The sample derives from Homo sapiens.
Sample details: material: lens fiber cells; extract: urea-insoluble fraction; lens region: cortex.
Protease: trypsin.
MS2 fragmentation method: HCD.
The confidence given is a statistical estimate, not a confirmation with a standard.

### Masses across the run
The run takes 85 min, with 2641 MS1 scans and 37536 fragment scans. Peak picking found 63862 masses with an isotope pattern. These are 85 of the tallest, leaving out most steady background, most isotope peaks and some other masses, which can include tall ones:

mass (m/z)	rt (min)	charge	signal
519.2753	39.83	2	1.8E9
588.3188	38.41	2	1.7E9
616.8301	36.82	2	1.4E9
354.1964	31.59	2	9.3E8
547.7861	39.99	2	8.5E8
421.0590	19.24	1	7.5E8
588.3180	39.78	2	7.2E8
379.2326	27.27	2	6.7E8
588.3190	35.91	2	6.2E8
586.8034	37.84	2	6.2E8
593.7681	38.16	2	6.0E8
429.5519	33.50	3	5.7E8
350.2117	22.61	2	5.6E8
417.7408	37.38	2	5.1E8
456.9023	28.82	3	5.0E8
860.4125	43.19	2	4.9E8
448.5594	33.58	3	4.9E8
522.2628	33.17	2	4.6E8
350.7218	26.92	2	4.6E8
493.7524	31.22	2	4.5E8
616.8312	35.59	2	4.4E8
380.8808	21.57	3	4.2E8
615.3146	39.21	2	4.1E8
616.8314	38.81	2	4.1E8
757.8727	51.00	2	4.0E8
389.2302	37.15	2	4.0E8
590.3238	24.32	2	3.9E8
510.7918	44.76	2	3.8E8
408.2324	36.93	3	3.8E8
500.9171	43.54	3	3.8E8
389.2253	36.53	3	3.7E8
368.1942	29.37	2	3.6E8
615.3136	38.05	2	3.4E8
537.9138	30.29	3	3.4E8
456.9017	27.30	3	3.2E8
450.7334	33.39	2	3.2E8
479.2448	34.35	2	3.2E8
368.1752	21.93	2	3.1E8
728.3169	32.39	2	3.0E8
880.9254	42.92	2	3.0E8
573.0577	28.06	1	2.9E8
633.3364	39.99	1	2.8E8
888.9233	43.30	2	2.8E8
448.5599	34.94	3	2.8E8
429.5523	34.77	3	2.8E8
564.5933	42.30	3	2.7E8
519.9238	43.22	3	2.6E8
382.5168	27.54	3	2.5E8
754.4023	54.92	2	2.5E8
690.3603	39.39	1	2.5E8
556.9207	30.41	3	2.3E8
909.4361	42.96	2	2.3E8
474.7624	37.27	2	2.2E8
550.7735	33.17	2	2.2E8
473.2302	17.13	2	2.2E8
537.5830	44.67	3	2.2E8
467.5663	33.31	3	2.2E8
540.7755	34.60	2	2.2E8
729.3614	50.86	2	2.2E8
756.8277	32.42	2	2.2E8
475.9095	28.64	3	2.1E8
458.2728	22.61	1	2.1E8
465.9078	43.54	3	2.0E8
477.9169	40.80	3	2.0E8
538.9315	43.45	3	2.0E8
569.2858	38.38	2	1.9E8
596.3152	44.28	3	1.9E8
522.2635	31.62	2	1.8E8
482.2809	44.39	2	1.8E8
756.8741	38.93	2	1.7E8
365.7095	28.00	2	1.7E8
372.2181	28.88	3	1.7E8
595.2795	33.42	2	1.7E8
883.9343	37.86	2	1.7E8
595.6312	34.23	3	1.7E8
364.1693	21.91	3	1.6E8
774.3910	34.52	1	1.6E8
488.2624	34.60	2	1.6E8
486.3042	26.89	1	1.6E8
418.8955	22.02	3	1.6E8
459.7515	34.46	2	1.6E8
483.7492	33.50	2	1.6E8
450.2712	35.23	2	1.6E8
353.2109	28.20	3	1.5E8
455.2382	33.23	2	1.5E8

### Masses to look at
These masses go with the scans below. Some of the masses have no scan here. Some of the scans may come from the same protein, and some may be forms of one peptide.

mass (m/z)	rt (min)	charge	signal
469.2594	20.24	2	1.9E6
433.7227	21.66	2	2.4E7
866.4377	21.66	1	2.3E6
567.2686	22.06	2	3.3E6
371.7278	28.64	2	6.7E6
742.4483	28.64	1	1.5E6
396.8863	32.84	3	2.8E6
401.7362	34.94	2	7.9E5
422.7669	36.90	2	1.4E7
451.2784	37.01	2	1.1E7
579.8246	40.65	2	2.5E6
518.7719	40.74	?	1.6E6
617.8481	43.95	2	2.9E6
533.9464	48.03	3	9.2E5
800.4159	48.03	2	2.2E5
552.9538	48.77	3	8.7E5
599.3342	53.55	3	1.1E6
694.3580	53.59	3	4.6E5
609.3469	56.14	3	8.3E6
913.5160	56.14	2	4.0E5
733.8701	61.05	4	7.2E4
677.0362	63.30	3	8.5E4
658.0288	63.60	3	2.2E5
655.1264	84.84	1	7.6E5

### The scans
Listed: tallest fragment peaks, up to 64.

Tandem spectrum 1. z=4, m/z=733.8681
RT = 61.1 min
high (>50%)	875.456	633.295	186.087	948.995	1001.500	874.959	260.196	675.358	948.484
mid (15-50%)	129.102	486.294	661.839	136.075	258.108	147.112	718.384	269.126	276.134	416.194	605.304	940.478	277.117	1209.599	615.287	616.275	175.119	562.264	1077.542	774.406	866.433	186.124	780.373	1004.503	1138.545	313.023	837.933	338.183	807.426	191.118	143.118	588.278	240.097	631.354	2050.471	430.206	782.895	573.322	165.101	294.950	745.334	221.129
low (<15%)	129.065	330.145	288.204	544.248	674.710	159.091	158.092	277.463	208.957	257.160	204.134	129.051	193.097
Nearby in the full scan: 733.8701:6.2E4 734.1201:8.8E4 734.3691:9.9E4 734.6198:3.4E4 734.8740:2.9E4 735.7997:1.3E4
Call: (+57.02)-AGTFQAFEQFGQQLLAHGHYASPEIK
How sure: favoured, 80%
Runners-up: something else [outside chance, 20%]
Source protein: Spectrin alpha chain, non-erythrocytic 1 (SPTAN1, Q13813), if the peptide is right
Assigned peaks: {"y1": 147.112, "y2": 260.196, "y4": 486.294, "y5": 573.322, "y7": 807.426, "y9": 1001.500, "y10": 1138.545, "y11": 1209.599, "y11 2+": 605.304, "y12 2+": 661.839, "y13 2+": 718.384, "y16 2+": 874.959, "y17 2+": 948.484, "y18 3+": 675.358, "b1": 129.065, "b2": 186.087, "b5": 562.264, "b6": 633.295, "b7": 780.373, "y1-H2O": 129.102, "y15-NH3 2+": 837.933, "y16-NH3 2+": 866.433, "b3-H2O": 269.126, "b4-H2O": 416.194, "b5-H2O": 544.248, "b6-H2O": 615.287, "b6-NH3": 616.275, "a2": 158.092, "internal-EQ-H2O": 240.097, "internal-EQ": 258.108, "internal-FQ": 276.134, "internal-FE": 277.117, "Imm-Y": 136.075, "y16 2+ 13C": 875.456}

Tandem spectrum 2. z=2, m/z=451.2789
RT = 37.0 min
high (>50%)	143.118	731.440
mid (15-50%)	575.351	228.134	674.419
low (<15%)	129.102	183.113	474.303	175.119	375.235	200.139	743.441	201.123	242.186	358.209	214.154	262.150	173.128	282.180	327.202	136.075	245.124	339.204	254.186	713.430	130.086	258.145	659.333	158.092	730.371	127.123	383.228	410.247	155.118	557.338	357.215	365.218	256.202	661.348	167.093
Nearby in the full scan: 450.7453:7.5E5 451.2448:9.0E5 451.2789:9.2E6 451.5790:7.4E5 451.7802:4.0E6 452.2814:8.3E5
Call: (+57.02)-IGVTVLSR
How sure: uncertain, 45%
Runners-up: (+57.02)-LGVTVLSR [uncertain, 45%]
The I/L forms fit the peaks equally well.
Source protein: Carbonyl reductase [NADPH] 1 (CBR1, P16152) (or a close relative)
Assigned peaks (best match): {"y1": 175.119, "y2": 262.150, "y3": 375.235, "y4": 474.303, "y5": 575.351, "y6": 674.419, "y7": 731.440, "b2": 228.134, "b3": 327.202, "y1-NH3": 158.092, "y2-NH3": 245.124, "y3-NH3": 358.209, "y5-H2O": 557.338, "y7-H2O": 713.430, "y7-H2O 2+": 357.215, "a1": 143.118, "a2": 200.139, "internal-VT-CO": 173.128, "internal-VT-H2O": 183.113, "internal-VT": 201.123, "internal-GVT": 258.145}

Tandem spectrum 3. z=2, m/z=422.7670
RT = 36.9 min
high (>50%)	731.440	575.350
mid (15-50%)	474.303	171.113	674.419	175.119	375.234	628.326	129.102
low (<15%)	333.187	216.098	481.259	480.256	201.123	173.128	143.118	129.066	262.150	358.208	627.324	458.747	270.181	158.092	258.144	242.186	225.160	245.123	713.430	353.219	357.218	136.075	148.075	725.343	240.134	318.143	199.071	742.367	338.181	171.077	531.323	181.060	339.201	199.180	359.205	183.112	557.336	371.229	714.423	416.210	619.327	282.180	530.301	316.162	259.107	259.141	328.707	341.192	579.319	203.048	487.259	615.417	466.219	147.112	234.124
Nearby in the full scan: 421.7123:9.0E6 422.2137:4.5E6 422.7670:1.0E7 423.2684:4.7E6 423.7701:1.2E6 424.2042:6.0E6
Call: IGVTVLSR
How sure: uncertain, 55%
Runners-up: LGVTVLSR [uncertain, 45%]
The I/L forms fit the peaks equally well.
Source protein: Carbonyl reductase [NADPH] 1 (CBR1, P16152) (or a close relative)
Assigned peaks (best match): {"y1": 175.119, "y2": 262.150, "y3": 375.234, "y4": 474.303, "y5": 575.350, "y6": 674.419, "y7": 731.440, "b2": 171.113, "b3": 270.181, "b4": 371.229, "y1-NH3": 158.092, "y2-NH3": 245.123, "y3-NH3": 358.208, "y5-H2O": 557.336, "y6-H2O 2+": 328.707, "y7-H2O": 713.430, "b4-H2O": 353.219, "a2": 143.118, "a3": 242.186, "internal-VT-CO": 173.128, "internal-VT-H2O": 183.112, "internal-VT": 201.123, "internal-GVT-H2O": 240.134, "internal-GVT": 258.144}

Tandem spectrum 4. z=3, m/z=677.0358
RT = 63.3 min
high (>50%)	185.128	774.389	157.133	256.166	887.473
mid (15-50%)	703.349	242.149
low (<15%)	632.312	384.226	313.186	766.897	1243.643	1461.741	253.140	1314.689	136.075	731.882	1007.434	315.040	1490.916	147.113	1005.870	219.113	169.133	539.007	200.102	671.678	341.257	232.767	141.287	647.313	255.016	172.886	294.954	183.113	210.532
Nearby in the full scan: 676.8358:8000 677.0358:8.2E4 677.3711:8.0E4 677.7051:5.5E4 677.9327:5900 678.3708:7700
Call: IAALQAFADQLIAAGH(+57.02)YAK
How sure: favoured, 70%
Runners-up: something else [outside chance, 30%]
Source protein: Spectrin alpha chain, non-erythrocytic 1 (SPTAN1, Q13813), if the peptide is right
Assigned peaks: {"y1": 147.113, "y5": 632.312, "y6": 703.349, "y7": 774.389, "y8": 887.473, "y11": 1243.643, "y12": 1314.689, "y13": 1461.741, "y14 2+": 766.897, "b2": 185.128, "b3": 256.166, "a2": 157.133, "internal-QA": 200.102, "internal-AF": 219.113, "internal-LQ": 242.149, "internal-ALQ": 313.186, "internal-AALQ": 384.226, "Imm-Y": 136.075}

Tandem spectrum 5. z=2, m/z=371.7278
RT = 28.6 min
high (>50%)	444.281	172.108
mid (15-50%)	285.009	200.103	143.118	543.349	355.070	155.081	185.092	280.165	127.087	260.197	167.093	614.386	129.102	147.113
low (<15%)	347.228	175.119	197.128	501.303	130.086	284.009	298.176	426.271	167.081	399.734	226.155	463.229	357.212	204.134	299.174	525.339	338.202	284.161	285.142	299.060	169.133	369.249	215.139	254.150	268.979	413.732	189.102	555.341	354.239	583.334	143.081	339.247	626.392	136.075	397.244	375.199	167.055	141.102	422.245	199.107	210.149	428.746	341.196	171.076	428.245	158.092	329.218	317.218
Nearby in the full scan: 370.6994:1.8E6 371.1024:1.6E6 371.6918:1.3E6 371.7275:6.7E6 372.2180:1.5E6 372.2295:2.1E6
Call: (+57.02)-AAVPSIK
How sure: probable, 85%
Runners-up: something else [outside chance, 15%]
Source protein: Phosphoglycerate kinase 1 (PGK1, P00558)
Assigned peaks: {"y1": 147.113, "y2": 260.197, "y3": 347.228, "y4": 444.281, "y5": 543.349, "y6": 614.386, "b2": 200.103, "b3": 299.174, "y1-H2O": 129.102, "y1-NH3": 130.086, "y3-H2O": 329.218, "y4-H2O": 426.271, "y5-H2O": 525.339, "a2": 172.108, "internal-PS-H2O": 167.081, "internal-VP-CO": 169.133, "internal-PS": 185.092, "internal-VP": 197.128, "internal-PSI-H2O": 280.165, "internal-VPS": 284.161, "internal-PSI": 298.176, "internal-VPSI": 397.244}

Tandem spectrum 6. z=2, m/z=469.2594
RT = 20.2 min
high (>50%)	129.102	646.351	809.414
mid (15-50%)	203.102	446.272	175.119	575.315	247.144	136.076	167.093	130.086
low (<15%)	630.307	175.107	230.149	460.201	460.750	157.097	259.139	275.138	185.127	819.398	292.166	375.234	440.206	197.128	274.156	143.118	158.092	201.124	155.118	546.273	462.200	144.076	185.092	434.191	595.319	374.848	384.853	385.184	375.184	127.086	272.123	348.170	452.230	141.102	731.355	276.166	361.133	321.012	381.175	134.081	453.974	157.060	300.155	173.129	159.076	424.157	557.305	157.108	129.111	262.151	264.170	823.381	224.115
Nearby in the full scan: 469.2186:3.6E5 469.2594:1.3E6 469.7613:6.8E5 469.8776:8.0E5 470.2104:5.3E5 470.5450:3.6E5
Call: KYAEAVTR
How sure: secure, 99%
Source protein: Phosphoglycerate kinase 1 (PGK1, P00558)
Assigned peaks: {"y1": 175.119, "y2": 276.166, "y3": 375.234, "y4": 446.272, "y5": 575.315, "y6": 646.351, "y7": 809.414, "b2": 292.166, "y1-H2O": 157.108, "y1-NH3": 158.092, "y2-NH3": 259.139, "y5-H2O": 557.305, "b2-H2O": 274.156, "b2-NH3": 275.138, "a2": 264.170, "p-NH3 2+": 460.750, "internal-VT-CO": 173.129, "internal-VT": 201.124, "internal-AEA": 272.123, "internal-EAV": 300.155, "Imm-Y": 136.076}

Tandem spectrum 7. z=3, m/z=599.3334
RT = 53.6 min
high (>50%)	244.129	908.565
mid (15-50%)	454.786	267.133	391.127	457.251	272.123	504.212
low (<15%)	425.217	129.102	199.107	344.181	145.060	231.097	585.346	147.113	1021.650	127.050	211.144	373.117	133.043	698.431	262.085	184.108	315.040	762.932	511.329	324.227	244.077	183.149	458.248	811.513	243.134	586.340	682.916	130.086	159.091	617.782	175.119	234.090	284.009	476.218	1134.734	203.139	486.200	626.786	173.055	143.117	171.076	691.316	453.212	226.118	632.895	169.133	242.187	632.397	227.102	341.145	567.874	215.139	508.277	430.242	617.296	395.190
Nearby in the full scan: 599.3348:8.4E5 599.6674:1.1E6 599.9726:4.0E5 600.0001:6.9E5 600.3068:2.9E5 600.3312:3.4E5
Call: (+57.02)-DVC(+57.02)TELLPLIKPQGR
How sure: favoured, 70%
Runners-up: D(+57.02)VC(+57.02)TELLPLIKPQGR [outside chance, 15%]
The doubt is over which residue is modified.
Source protein: Carbonyl reductase [NADPH] 1 (CBR1, P16152)
Assigned peaks (best match): {"y1": 175.119, "y4": 457.251, "y5": 585.346, "y6": 698.431, "y7": 811.513, "y8": 908.565, "y8 2+": 454.786, "y9": 1021.650, "y9 2+": 511.329, "y10": 1134.734, "y10 2+": 567.874, "y11 2+": 632.397, "y12 2+": 682.916, "y13 2+": 762.932, "b1": 173.055, "b2": 272.123, "a1": 145.060, "a2": 244.129, "internal-LP-CO": 183.149, "internal-LP": 211.144, "internal-EL-CO": 215.139, "internal-PQ": 226.118, "internal-TE": 231.097, "internal-C(+57.02)T-CO": 234.090, "internal-IK": 242.187, "internal-EL": 243.134, "internal-C(+57.02)T-H2O": 244.077, "internal-C(+57.02)T": 262.085, "internal-LLP": 324.227, "internal-TEL": 344.181, "internal-C(+57.02)TE-H2O": 373.117, "internal-C(+57.02)TE": 391.127, "internal-C(+57.02)TEL": 504.212, "Imm-C(cam)": 133.043, "y11 2+ 13C": 632.895}

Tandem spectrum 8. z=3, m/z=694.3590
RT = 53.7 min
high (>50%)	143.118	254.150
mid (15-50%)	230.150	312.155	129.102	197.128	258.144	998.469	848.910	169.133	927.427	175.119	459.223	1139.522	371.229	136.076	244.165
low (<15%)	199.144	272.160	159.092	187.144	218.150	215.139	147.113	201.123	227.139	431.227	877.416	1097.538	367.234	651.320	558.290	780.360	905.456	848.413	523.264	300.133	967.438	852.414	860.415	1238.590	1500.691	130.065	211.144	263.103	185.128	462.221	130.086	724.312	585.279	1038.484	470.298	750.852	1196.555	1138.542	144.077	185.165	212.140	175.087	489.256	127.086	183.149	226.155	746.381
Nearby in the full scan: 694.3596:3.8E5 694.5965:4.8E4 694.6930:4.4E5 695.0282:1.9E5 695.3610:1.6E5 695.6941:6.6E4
Call: ITLPVDFVTADK(+58.01)FDENAK
How sure: outside chance, 30%
Runners-up: something else [favoured, 70%]
Source protein: Phosphoglycerate kinase 1 (PGK1, P00558), if the peptide is right
Assigned peaks: {"y1": 147.113, "y2": 218.150, "y10": 1196.555, "y15 2+": 877.416, "y15 3+": 585.279, "b2": 215.139, "y1-H2O": 129.102, "y1-NH3": 130.086, "y2-NH3": 201.123, "b2-H2O": 197.128, "a2": 187.144}

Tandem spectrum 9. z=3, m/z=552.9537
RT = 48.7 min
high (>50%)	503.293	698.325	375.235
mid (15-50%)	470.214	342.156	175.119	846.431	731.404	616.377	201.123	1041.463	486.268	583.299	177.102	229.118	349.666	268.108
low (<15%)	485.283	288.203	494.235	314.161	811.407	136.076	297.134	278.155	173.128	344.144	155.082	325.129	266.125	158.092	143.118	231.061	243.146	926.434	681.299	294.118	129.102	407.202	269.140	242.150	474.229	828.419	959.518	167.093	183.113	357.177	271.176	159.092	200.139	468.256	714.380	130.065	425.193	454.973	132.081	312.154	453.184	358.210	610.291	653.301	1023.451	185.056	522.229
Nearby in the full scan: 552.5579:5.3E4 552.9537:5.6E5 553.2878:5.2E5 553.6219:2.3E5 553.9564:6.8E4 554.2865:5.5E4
Call: (+57.02)-FHQLDIDDLQSIR
How sure: uncertain, 45%
Runners-up: FH(+57.02)QLDIDDLQSIR [outside chance, 30%]; something else [outside chance, 25%]
The doubt is over which residue is modified.
Source protein: Carbonyl reductase [NADPH] 1 (CBR1, P16152) (or a close relative), if the peptide is right
Assigned peaks (best match): {"y1": 175.119, "y2": 288.203, "y3": 375.235, "y4": 503.293, "y5": 616.377, "y6": 731.404, "y7": 846.431, "y8": 959.518, "b2": 342.156, "b3": 470.214, "b4": 583.299, "b5": 698.325, "b5 2+": 349.666, "b6": 811.407, "b7": 926.434, "b8": 1041.463, "y1-NH3": 158.092, "y2-NH3": 271.176, "y3-NH3": 358.210, "y4-H2O": 485.283, "y4-NH3": 486.268, "y4-H2O 2+": 243.146, "y6-NH3": 714.380, "y7-H2O": 828.419, "b3-NH3": 453.184, "b5-NH3": 681.299, "b8-H2O": 1023.451, "a1": 177.102, "a2": 314.161, "internal-SI-CO": 173.128, "internal-SI-H2O": 183.113, "internal-SI": 201.123, "internal-LD": 229.118, "internal-DD": 231.061, "internal-QL": 242.150, "internal-HQ": 266.125, "internal-DID": 344.144, "internal-QLD": 357.177, "internal-HQLD": 494.235}

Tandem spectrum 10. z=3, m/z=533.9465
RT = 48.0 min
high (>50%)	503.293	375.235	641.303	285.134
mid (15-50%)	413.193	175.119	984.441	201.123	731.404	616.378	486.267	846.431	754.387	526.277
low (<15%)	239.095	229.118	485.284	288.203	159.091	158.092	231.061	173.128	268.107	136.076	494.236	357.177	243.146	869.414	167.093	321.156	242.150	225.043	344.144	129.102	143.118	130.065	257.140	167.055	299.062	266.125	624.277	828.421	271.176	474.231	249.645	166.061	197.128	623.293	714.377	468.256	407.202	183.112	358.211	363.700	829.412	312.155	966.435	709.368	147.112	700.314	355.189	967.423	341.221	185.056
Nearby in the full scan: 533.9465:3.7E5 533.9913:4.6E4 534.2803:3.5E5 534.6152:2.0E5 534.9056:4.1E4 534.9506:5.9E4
Call: FHQLDIDDLQSIR
How sure: secure, 99%
Source protein: Carbonyl reductase [NADPH] 1 (CBR1, P16152) (or a close relative)
Assigned peaks: {"y1": 175.119, "y2": 288.203, "y3": 375.235, "y4": 503.293, "y5": 616.378, "y6": 731.404, "y7": 846.431, "b2": 285.134, "b3": 413.193, "b4": 526.277, "b5": 641.303, "b5 2+": 321.156, "b6": 754.387, "b7": 869.414, "b8": 984.441, "y1-NH3": 158.092, "y2-NH3": 271.176, "y3-NH3": 358.211, "y4-H2O": 485.284, "y4-NH3": 486.267, "y4-H2O 2+": 243.146, "y6-NH3": 714.377, "y7-H2O": 828.421, "y7-NH3": 829.412, "b5-H2O": 623.293, "b5-NH3": 624.277, "b8-H2O": 966.435, "b8-NH3": 967.423, "a2": 257.140, "internal-SI-CO": 173.128, "internal-SI-H2O": 183.112, "internal-SI": 201.123, "internal-LD": 229.118, "internal-DD": 231.061, "internal-QL": 242.150, "internal-HQ": 266.125, "internal-DID": 344.144, "internal-QLD": 357.177, "internal-HQLD": 494.236}

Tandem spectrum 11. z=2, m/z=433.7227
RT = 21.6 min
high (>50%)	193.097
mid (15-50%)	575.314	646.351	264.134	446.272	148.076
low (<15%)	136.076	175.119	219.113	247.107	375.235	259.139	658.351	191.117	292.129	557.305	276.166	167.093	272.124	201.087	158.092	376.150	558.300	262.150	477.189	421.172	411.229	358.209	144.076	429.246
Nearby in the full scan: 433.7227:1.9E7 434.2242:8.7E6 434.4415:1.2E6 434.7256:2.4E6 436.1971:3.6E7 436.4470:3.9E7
Against scan 6, the neutral mass is about 71.07 Da lighter. The peaks in common include scan 6's y1, y2, y3, y4, y5 and y6.
Call: (+57.02)-YAEAVTR
How sure: probable, 85%
Runners-up: something else [outside chance, 15%]
Source protein: Phosphoglycerate kinase 1 (PGK1, P00558)
Assigned peaks: {"y1": 175.119, "y2": 276.166, "y3": 375.235, "y4": 446.272, "y5": 575.314, "y6": 646.351, "b2": 292.129, "b3": 421.172, "y1-NH3": 158.092, "y2-NH3": 259.139, "y3-NH3": 358.209, "y4-NH3": 429.246, "y5-H2O": 557.305, "a1": 193.097, "a2": 264.134, "internal-AE": 201.087, "internal-AEA": 272.124, "Imm-Y": 136.076}

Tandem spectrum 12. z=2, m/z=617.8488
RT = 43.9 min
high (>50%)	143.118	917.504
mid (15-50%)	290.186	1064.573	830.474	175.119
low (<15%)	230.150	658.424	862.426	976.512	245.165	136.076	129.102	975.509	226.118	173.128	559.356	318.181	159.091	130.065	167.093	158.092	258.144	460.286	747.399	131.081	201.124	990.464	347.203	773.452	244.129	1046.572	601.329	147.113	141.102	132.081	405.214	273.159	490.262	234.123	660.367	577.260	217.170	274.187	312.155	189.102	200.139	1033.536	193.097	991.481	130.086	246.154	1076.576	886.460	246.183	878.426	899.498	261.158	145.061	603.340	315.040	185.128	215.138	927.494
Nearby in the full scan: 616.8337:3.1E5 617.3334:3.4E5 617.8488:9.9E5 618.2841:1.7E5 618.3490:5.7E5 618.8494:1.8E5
Call: (+57.02)-LFSGDVVLTAR
How sure: probable, 85%
Runners-up: something else [outside chance, 15%]
Source protein: Carbonyl reductase [NADPH] 1 (CBR1, P16152)
Assigned peaks: {"y1": 175.119, "y2": 246.154, "y3": 347.203, "y4": 460.286, "y5": 559.356, "y6": 658.424, "y7": 773.452, "y8": 830.474, "y9": 917.504, "y10": 1064.573, "b2": 318.181, "b3": 405.214, "b5": 577.260, "y1-NH3": 158.092, "y9-H2O": 899.498, "a1": 143.118, "a2": 290.186, "internal-SG": 145.061, "internal-LT": 215.138}

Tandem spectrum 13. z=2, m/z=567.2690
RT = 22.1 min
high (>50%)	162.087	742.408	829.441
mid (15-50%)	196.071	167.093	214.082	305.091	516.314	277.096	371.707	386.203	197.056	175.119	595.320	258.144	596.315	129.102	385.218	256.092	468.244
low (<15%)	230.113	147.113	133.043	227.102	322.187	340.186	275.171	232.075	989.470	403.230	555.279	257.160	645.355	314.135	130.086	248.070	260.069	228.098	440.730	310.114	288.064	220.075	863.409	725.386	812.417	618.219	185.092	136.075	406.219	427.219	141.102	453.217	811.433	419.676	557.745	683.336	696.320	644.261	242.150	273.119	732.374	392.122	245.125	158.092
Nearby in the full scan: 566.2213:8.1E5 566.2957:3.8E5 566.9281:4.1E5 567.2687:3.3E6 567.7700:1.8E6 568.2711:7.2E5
Call: (+57.02)-SC(+57.02)SPELQQK
How sure: favoured, 80%
Runners-up: something else [outside chance, 20%]
Source protein: Carbonyl reductase [NADPH] 1 (CBR1, P16152), if the peptide is right
Assigned peaks: {"y1": 147.113, "y2": 275.171, "y3": 403.230, "y4": 516.314, "y5": 645.355, "y6": 742.408, "y6 2+": 371.707, "y7": 829.441, "y8": 989.470, "b2": 305.091, "b3": 392.122, "b5": 618.219, "y1-H2O": 129.102, "y1-NH3": 130.086, "y2-H2O": 257.160, "y2-NH3": 258.144, "y3-H2O": 385.218, "y3-NH3": 386.203, "y6-NH3": 725.386, "y7-H2O": 811.433, "y7-NH3": 812.417, "y7-H2O 2+": 406.219, "a2": 277.096, "internal-SP": 185.092, "internal-C(+57.02)S-CO": 220.075, "internal-PE": 227.102, "internal-LQ": 242.150, "internal-C(+57.02)S": 248.070, "internal-SPE": 314.135, "internal-PEL": 340.186, "internal-SPEL": 427.219, "internal-PELQ": 468.244, "Imm-C(cam)": 133.043}

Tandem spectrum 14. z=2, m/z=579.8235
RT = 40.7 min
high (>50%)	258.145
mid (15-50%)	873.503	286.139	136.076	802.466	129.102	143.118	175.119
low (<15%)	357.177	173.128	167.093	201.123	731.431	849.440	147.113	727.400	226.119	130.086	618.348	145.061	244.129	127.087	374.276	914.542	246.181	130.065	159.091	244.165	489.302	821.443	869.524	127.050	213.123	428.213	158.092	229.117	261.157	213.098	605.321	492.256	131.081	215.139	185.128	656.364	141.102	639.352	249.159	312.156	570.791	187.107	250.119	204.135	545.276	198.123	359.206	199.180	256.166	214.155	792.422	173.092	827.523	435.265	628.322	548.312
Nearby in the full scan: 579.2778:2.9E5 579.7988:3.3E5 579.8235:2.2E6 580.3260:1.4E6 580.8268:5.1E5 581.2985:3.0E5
Call: (+57.02)-DLAALEDKVK
How sure: uncertain, 60%
Runners-up: D(+57.02)LAALEDKVK [outside chance, 10%]; something else [outside chance, 30%]
The doubt is over which residue is modified.
Source protein: Spectrin alpha chain, non-erythrocytic 1 (SPTAN1, Q13813), if the peptide is right
Assigned peaks (best match): {"y1": 147.113, "y2": 246.181, "y3": 374.276, "y4": 489.302, "y5": 618.348, "y6": 731.431, "y7": 802.466, "y8": 873.503, "b2": 286.139, "b3": 357.177, "b4": 428.213, "y1-H2O": 129.102, "y1-NH3": 130.086, "a1": 145.061, "a2": 258.145, "internal-LA": 185.128, "internal-DK": 244.129, "internal-LAA": 256.166}

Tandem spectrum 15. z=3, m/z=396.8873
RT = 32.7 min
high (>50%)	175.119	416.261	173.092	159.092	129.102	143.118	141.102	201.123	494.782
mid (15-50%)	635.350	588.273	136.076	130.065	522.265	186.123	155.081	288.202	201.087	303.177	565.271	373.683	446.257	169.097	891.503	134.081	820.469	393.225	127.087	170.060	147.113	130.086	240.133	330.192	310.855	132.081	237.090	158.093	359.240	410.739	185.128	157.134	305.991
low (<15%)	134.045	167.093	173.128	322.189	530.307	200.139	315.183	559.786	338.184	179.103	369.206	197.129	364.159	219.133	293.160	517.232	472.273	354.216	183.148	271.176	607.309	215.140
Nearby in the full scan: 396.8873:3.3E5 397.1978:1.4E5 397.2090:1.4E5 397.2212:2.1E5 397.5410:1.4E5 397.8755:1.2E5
Call: AEPAK(+57.02)IEAFR
How sure: favoured, 75%
Runners-up: something else [outside chance, 25%]
Source protein: Phosphoglycerate kinase 1 (PGK1, P00558), if the peptide is right
Assigned peaks: {"y1": 175.119, "y2": 322.189, "y3": 393.225, "y4": 522.265, "y5": 635.350, "y6": 820.469, "y6 2+": 410.739, "y7": 891.503, "y7 2+": 446.257, "y8 2+": 494.782, "y8 3+": 330.192, "b2": 201.087, "y1-NH3": 158.093, "a2": 173.092, "internal-PAK(+57.02)": 354.216}

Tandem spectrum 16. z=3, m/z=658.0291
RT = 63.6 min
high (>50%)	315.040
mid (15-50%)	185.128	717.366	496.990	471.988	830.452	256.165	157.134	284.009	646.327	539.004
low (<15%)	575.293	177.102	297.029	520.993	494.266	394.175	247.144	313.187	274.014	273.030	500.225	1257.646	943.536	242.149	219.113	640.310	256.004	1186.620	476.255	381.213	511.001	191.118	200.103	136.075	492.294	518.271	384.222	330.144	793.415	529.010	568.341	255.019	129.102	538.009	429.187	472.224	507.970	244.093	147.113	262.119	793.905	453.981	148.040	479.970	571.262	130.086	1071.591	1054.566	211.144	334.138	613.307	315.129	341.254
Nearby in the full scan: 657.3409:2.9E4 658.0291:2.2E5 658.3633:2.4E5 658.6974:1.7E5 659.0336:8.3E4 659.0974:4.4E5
Call: IAALQAFADQLIAAGHYAK
How sure: secure, 99%
Source protein: Spectrin alpha chain, non-erythrocytic 1 (SPTAN1, Q13813)
Assigned peaks: {"y1": 147.113, "y3": 381.213, "y4": 518.271, "y5": 575.293, "y6": 646.327, "y7": 717.366, "y8": 830.452, "y9": 943.536, "y10": 1071.591, "y11": 1186.620, "y12": 1257.646, "b2": 185.128, "b3": 256.165, "b6": 568.341, "y1-H2O": 129.102, "y1-NH3": 130.086, "y10-NH3": 1054.566, "y15-H2O 2+": 793.415, "y15-NH3 2+": 793.905, "a2": 157.134, "internal-AAG": 200.103, "internal-ALQ": 313.187, "internal-ADQ": 315.129, "internal-FAD": 334.138, "internal-AALQ": 384.222, "internal-AGHY": 429.187, "Imm-Y": 136.075}

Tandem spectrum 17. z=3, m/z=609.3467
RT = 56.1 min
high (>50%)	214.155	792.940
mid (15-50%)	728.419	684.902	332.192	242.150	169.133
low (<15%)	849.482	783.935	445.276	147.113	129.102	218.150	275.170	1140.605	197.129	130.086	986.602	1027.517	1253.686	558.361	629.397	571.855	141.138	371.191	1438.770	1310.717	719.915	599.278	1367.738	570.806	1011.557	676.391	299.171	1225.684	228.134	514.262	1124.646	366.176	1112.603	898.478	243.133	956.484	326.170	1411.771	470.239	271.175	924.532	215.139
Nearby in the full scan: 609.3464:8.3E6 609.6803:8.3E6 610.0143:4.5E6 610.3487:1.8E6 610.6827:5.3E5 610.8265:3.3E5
Call: (+57.02)-ALESPERPFLAILGGAK
How sure: probable, 85%
Runners-up: something else [outside chance, 15%]
Source protein: Phosphoglycerate kinase 1 (PGK1, P00558)
Assigned peaks: {"y1": 147.113, "y2": 218.150, "y3": 275.170, "y4": 332.192, "y5": 445.276, "y6": 558.361, "y7": 629.397, "y10": 986.602, "y11 2+": 571.855, "y13 2+": 684.902, "y14 2+": 728.419, "y15 2+": 792.940, "y16 2+": 849.482, "b2": 242.150, "b3": 371.191, "y1-H2O": 129.102, "y1-NH3": 130.086, "y13-NH3 2+": 676.391, "y15-H2O 2+": 783.935, "a2": 214.155, "internal-LE-CO": 215.139, "internal-LGG": 228.134, "internal-LE": 243.133, "internal-LGGA": 299.171, "internal-SPER": 470.239}

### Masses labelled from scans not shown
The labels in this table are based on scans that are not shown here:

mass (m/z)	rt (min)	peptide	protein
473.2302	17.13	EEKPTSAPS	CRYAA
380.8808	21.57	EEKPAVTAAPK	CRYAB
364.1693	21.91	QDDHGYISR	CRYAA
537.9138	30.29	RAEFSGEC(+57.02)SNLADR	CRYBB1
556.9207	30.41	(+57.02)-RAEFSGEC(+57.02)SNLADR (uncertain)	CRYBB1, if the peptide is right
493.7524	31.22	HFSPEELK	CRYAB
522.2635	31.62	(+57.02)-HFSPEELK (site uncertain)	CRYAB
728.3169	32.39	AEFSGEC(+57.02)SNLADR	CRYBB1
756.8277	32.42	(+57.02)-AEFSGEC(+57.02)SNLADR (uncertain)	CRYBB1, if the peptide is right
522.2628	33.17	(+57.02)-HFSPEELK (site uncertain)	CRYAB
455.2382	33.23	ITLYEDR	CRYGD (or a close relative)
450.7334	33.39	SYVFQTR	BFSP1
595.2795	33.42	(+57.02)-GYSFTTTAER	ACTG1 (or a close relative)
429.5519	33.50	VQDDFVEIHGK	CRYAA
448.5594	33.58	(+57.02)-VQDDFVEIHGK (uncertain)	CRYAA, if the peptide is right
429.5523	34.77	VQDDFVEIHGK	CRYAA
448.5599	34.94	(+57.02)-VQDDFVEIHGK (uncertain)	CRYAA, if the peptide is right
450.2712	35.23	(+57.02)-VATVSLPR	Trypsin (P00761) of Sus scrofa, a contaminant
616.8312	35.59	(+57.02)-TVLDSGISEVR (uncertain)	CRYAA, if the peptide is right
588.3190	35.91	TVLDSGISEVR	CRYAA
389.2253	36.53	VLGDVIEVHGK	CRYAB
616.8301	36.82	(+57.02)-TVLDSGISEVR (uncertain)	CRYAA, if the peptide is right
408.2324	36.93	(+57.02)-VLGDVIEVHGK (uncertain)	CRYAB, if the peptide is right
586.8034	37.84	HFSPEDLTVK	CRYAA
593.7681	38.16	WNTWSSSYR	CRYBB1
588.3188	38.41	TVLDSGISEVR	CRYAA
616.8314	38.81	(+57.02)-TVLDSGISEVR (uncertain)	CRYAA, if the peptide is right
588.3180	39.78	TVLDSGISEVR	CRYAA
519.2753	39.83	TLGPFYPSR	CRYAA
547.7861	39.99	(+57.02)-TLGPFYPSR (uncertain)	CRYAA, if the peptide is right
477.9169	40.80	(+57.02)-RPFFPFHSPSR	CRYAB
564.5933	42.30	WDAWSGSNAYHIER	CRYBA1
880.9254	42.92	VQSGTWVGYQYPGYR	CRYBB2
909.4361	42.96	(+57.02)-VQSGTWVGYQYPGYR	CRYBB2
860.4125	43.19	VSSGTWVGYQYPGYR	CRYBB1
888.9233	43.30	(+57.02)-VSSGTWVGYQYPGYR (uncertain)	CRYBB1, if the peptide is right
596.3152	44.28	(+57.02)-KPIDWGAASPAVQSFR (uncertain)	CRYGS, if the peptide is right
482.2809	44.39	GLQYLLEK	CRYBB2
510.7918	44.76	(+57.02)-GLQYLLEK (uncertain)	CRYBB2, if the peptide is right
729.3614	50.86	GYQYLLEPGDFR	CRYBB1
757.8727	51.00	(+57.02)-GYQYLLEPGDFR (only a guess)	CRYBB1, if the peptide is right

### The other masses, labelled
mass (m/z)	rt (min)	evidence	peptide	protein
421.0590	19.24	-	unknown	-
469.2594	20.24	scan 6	KYAEAVTR	PGK1
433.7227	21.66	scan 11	(+57.02)-YAEAVTR	PGK1
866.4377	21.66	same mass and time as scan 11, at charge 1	(+57.02)-YAEAVTR	PGK1
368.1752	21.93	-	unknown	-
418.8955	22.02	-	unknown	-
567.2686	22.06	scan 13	(+57.02)-SC(+57.02)SPELQQK (uncertain)	CBR1, if the peptide is right
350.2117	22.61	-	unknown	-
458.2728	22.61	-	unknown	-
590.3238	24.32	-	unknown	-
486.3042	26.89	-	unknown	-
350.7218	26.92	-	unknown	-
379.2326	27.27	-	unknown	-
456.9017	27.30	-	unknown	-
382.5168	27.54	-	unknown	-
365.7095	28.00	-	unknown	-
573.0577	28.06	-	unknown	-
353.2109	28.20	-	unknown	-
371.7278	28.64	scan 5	(+57.02)-AAVPSIK	PGK1
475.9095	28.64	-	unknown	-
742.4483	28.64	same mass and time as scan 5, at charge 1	(+57.02)-AAVPSIK	PGK1
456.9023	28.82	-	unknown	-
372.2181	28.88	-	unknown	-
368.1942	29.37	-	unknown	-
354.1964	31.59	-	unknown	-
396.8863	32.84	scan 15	AEPAK(+57.02)IEAFR (uncertain)	PGK1, if the peptide is right
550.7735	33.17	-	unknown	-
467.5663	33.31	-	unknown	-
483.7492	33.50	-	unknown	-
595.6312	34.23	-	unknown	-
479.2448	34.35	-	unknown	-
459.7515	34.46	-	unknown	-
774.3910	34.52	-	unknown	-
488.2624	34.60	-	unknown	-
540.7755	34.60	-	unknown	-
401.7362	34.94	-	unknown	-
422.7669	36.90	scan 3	IGVTVLSR (I or L uncertain)	CBR1 (or a close relative)
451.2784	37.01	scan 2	(+57.02)-IGVTVLSR (I or L uncertain)	CBR1 (or a close relative)
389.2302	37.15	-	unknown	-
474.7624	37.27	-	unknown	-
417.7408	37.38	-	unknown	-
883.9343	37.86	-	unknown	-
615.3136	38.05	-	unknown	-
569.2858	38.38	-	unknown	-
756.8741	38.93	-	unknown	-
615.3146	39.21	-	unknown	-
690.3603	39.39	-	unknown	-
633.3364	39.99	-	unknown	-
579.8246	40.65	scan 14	(+57.02)-DLAALEDKVK (uncertain)	SPTAN1, if the peptide is right
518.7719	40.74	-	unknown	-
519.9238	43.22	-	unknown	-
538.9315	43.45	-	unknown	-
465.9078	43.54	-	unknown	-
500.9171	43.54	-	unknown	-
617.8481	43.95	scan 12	(+57.02)-LFSGDVVLTAR	CBR1
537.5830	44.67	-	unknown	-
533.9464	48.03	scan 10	FHQLDIDDLQSIR	CBR1 (or a close relative)
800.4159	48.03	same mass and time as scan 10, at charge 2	FHQLDIDDLQSIR	CBR1 (or a close relative)
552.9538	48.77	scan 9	(+57.02)-FHQLDIDDLQSIR (only a guess)	CBR1 (or a close relative), if the peptide is right
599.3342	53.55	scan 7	(+57.02)-DVC(+57.02)TELLPLIKPQGR (site uncertain)	CBR1
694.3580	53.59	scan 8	ITLPVDFVTADK(+58.01)FDENAK (only a guess)	PGK1, if the peptide is right
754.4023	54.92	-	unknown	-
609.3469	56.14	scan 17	(+57.02)-ALESPERPFLAILGGAK	PGK1
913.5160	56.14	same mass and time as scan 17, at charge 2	(+57.02)-ALESPERPFLAILGGAK	PGK1
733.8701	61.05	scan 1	(+57.02)-AGTFQAFEQFGQQLLAHGHYASPEIK (uncertain)	SPTAN1, if the peptide is right
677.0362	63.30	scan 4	IAALQAFADQLIAAGH(+57.02)YAK (uncertain)	SPTAN1, if the peptide is right
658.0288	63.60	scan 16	IAALQAFADQLIAAGHYAK	SPTAN1
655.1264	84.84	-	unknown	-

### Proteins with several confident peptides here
- Scans 2, 3, 7, 10 and 12: 4 peptides of Carbonyl reductase [NADPH] 1 (CBR1, P16152). These scans cover residues 28-38, 59-71, 120-134 and 199-206 of its 277 residues. 2 of the peptides could also come from a close relative. Scans 9 and 13 may belong here too.
- Scans 5, 6, 11 and 17: 4 peptides of Phosphoglycerate kinase 1 (PGK1, P00558). These scans cover residues 42-48, 200-216 and 323-330 of its 417 residues. Scans 8 and 15 may belong here too.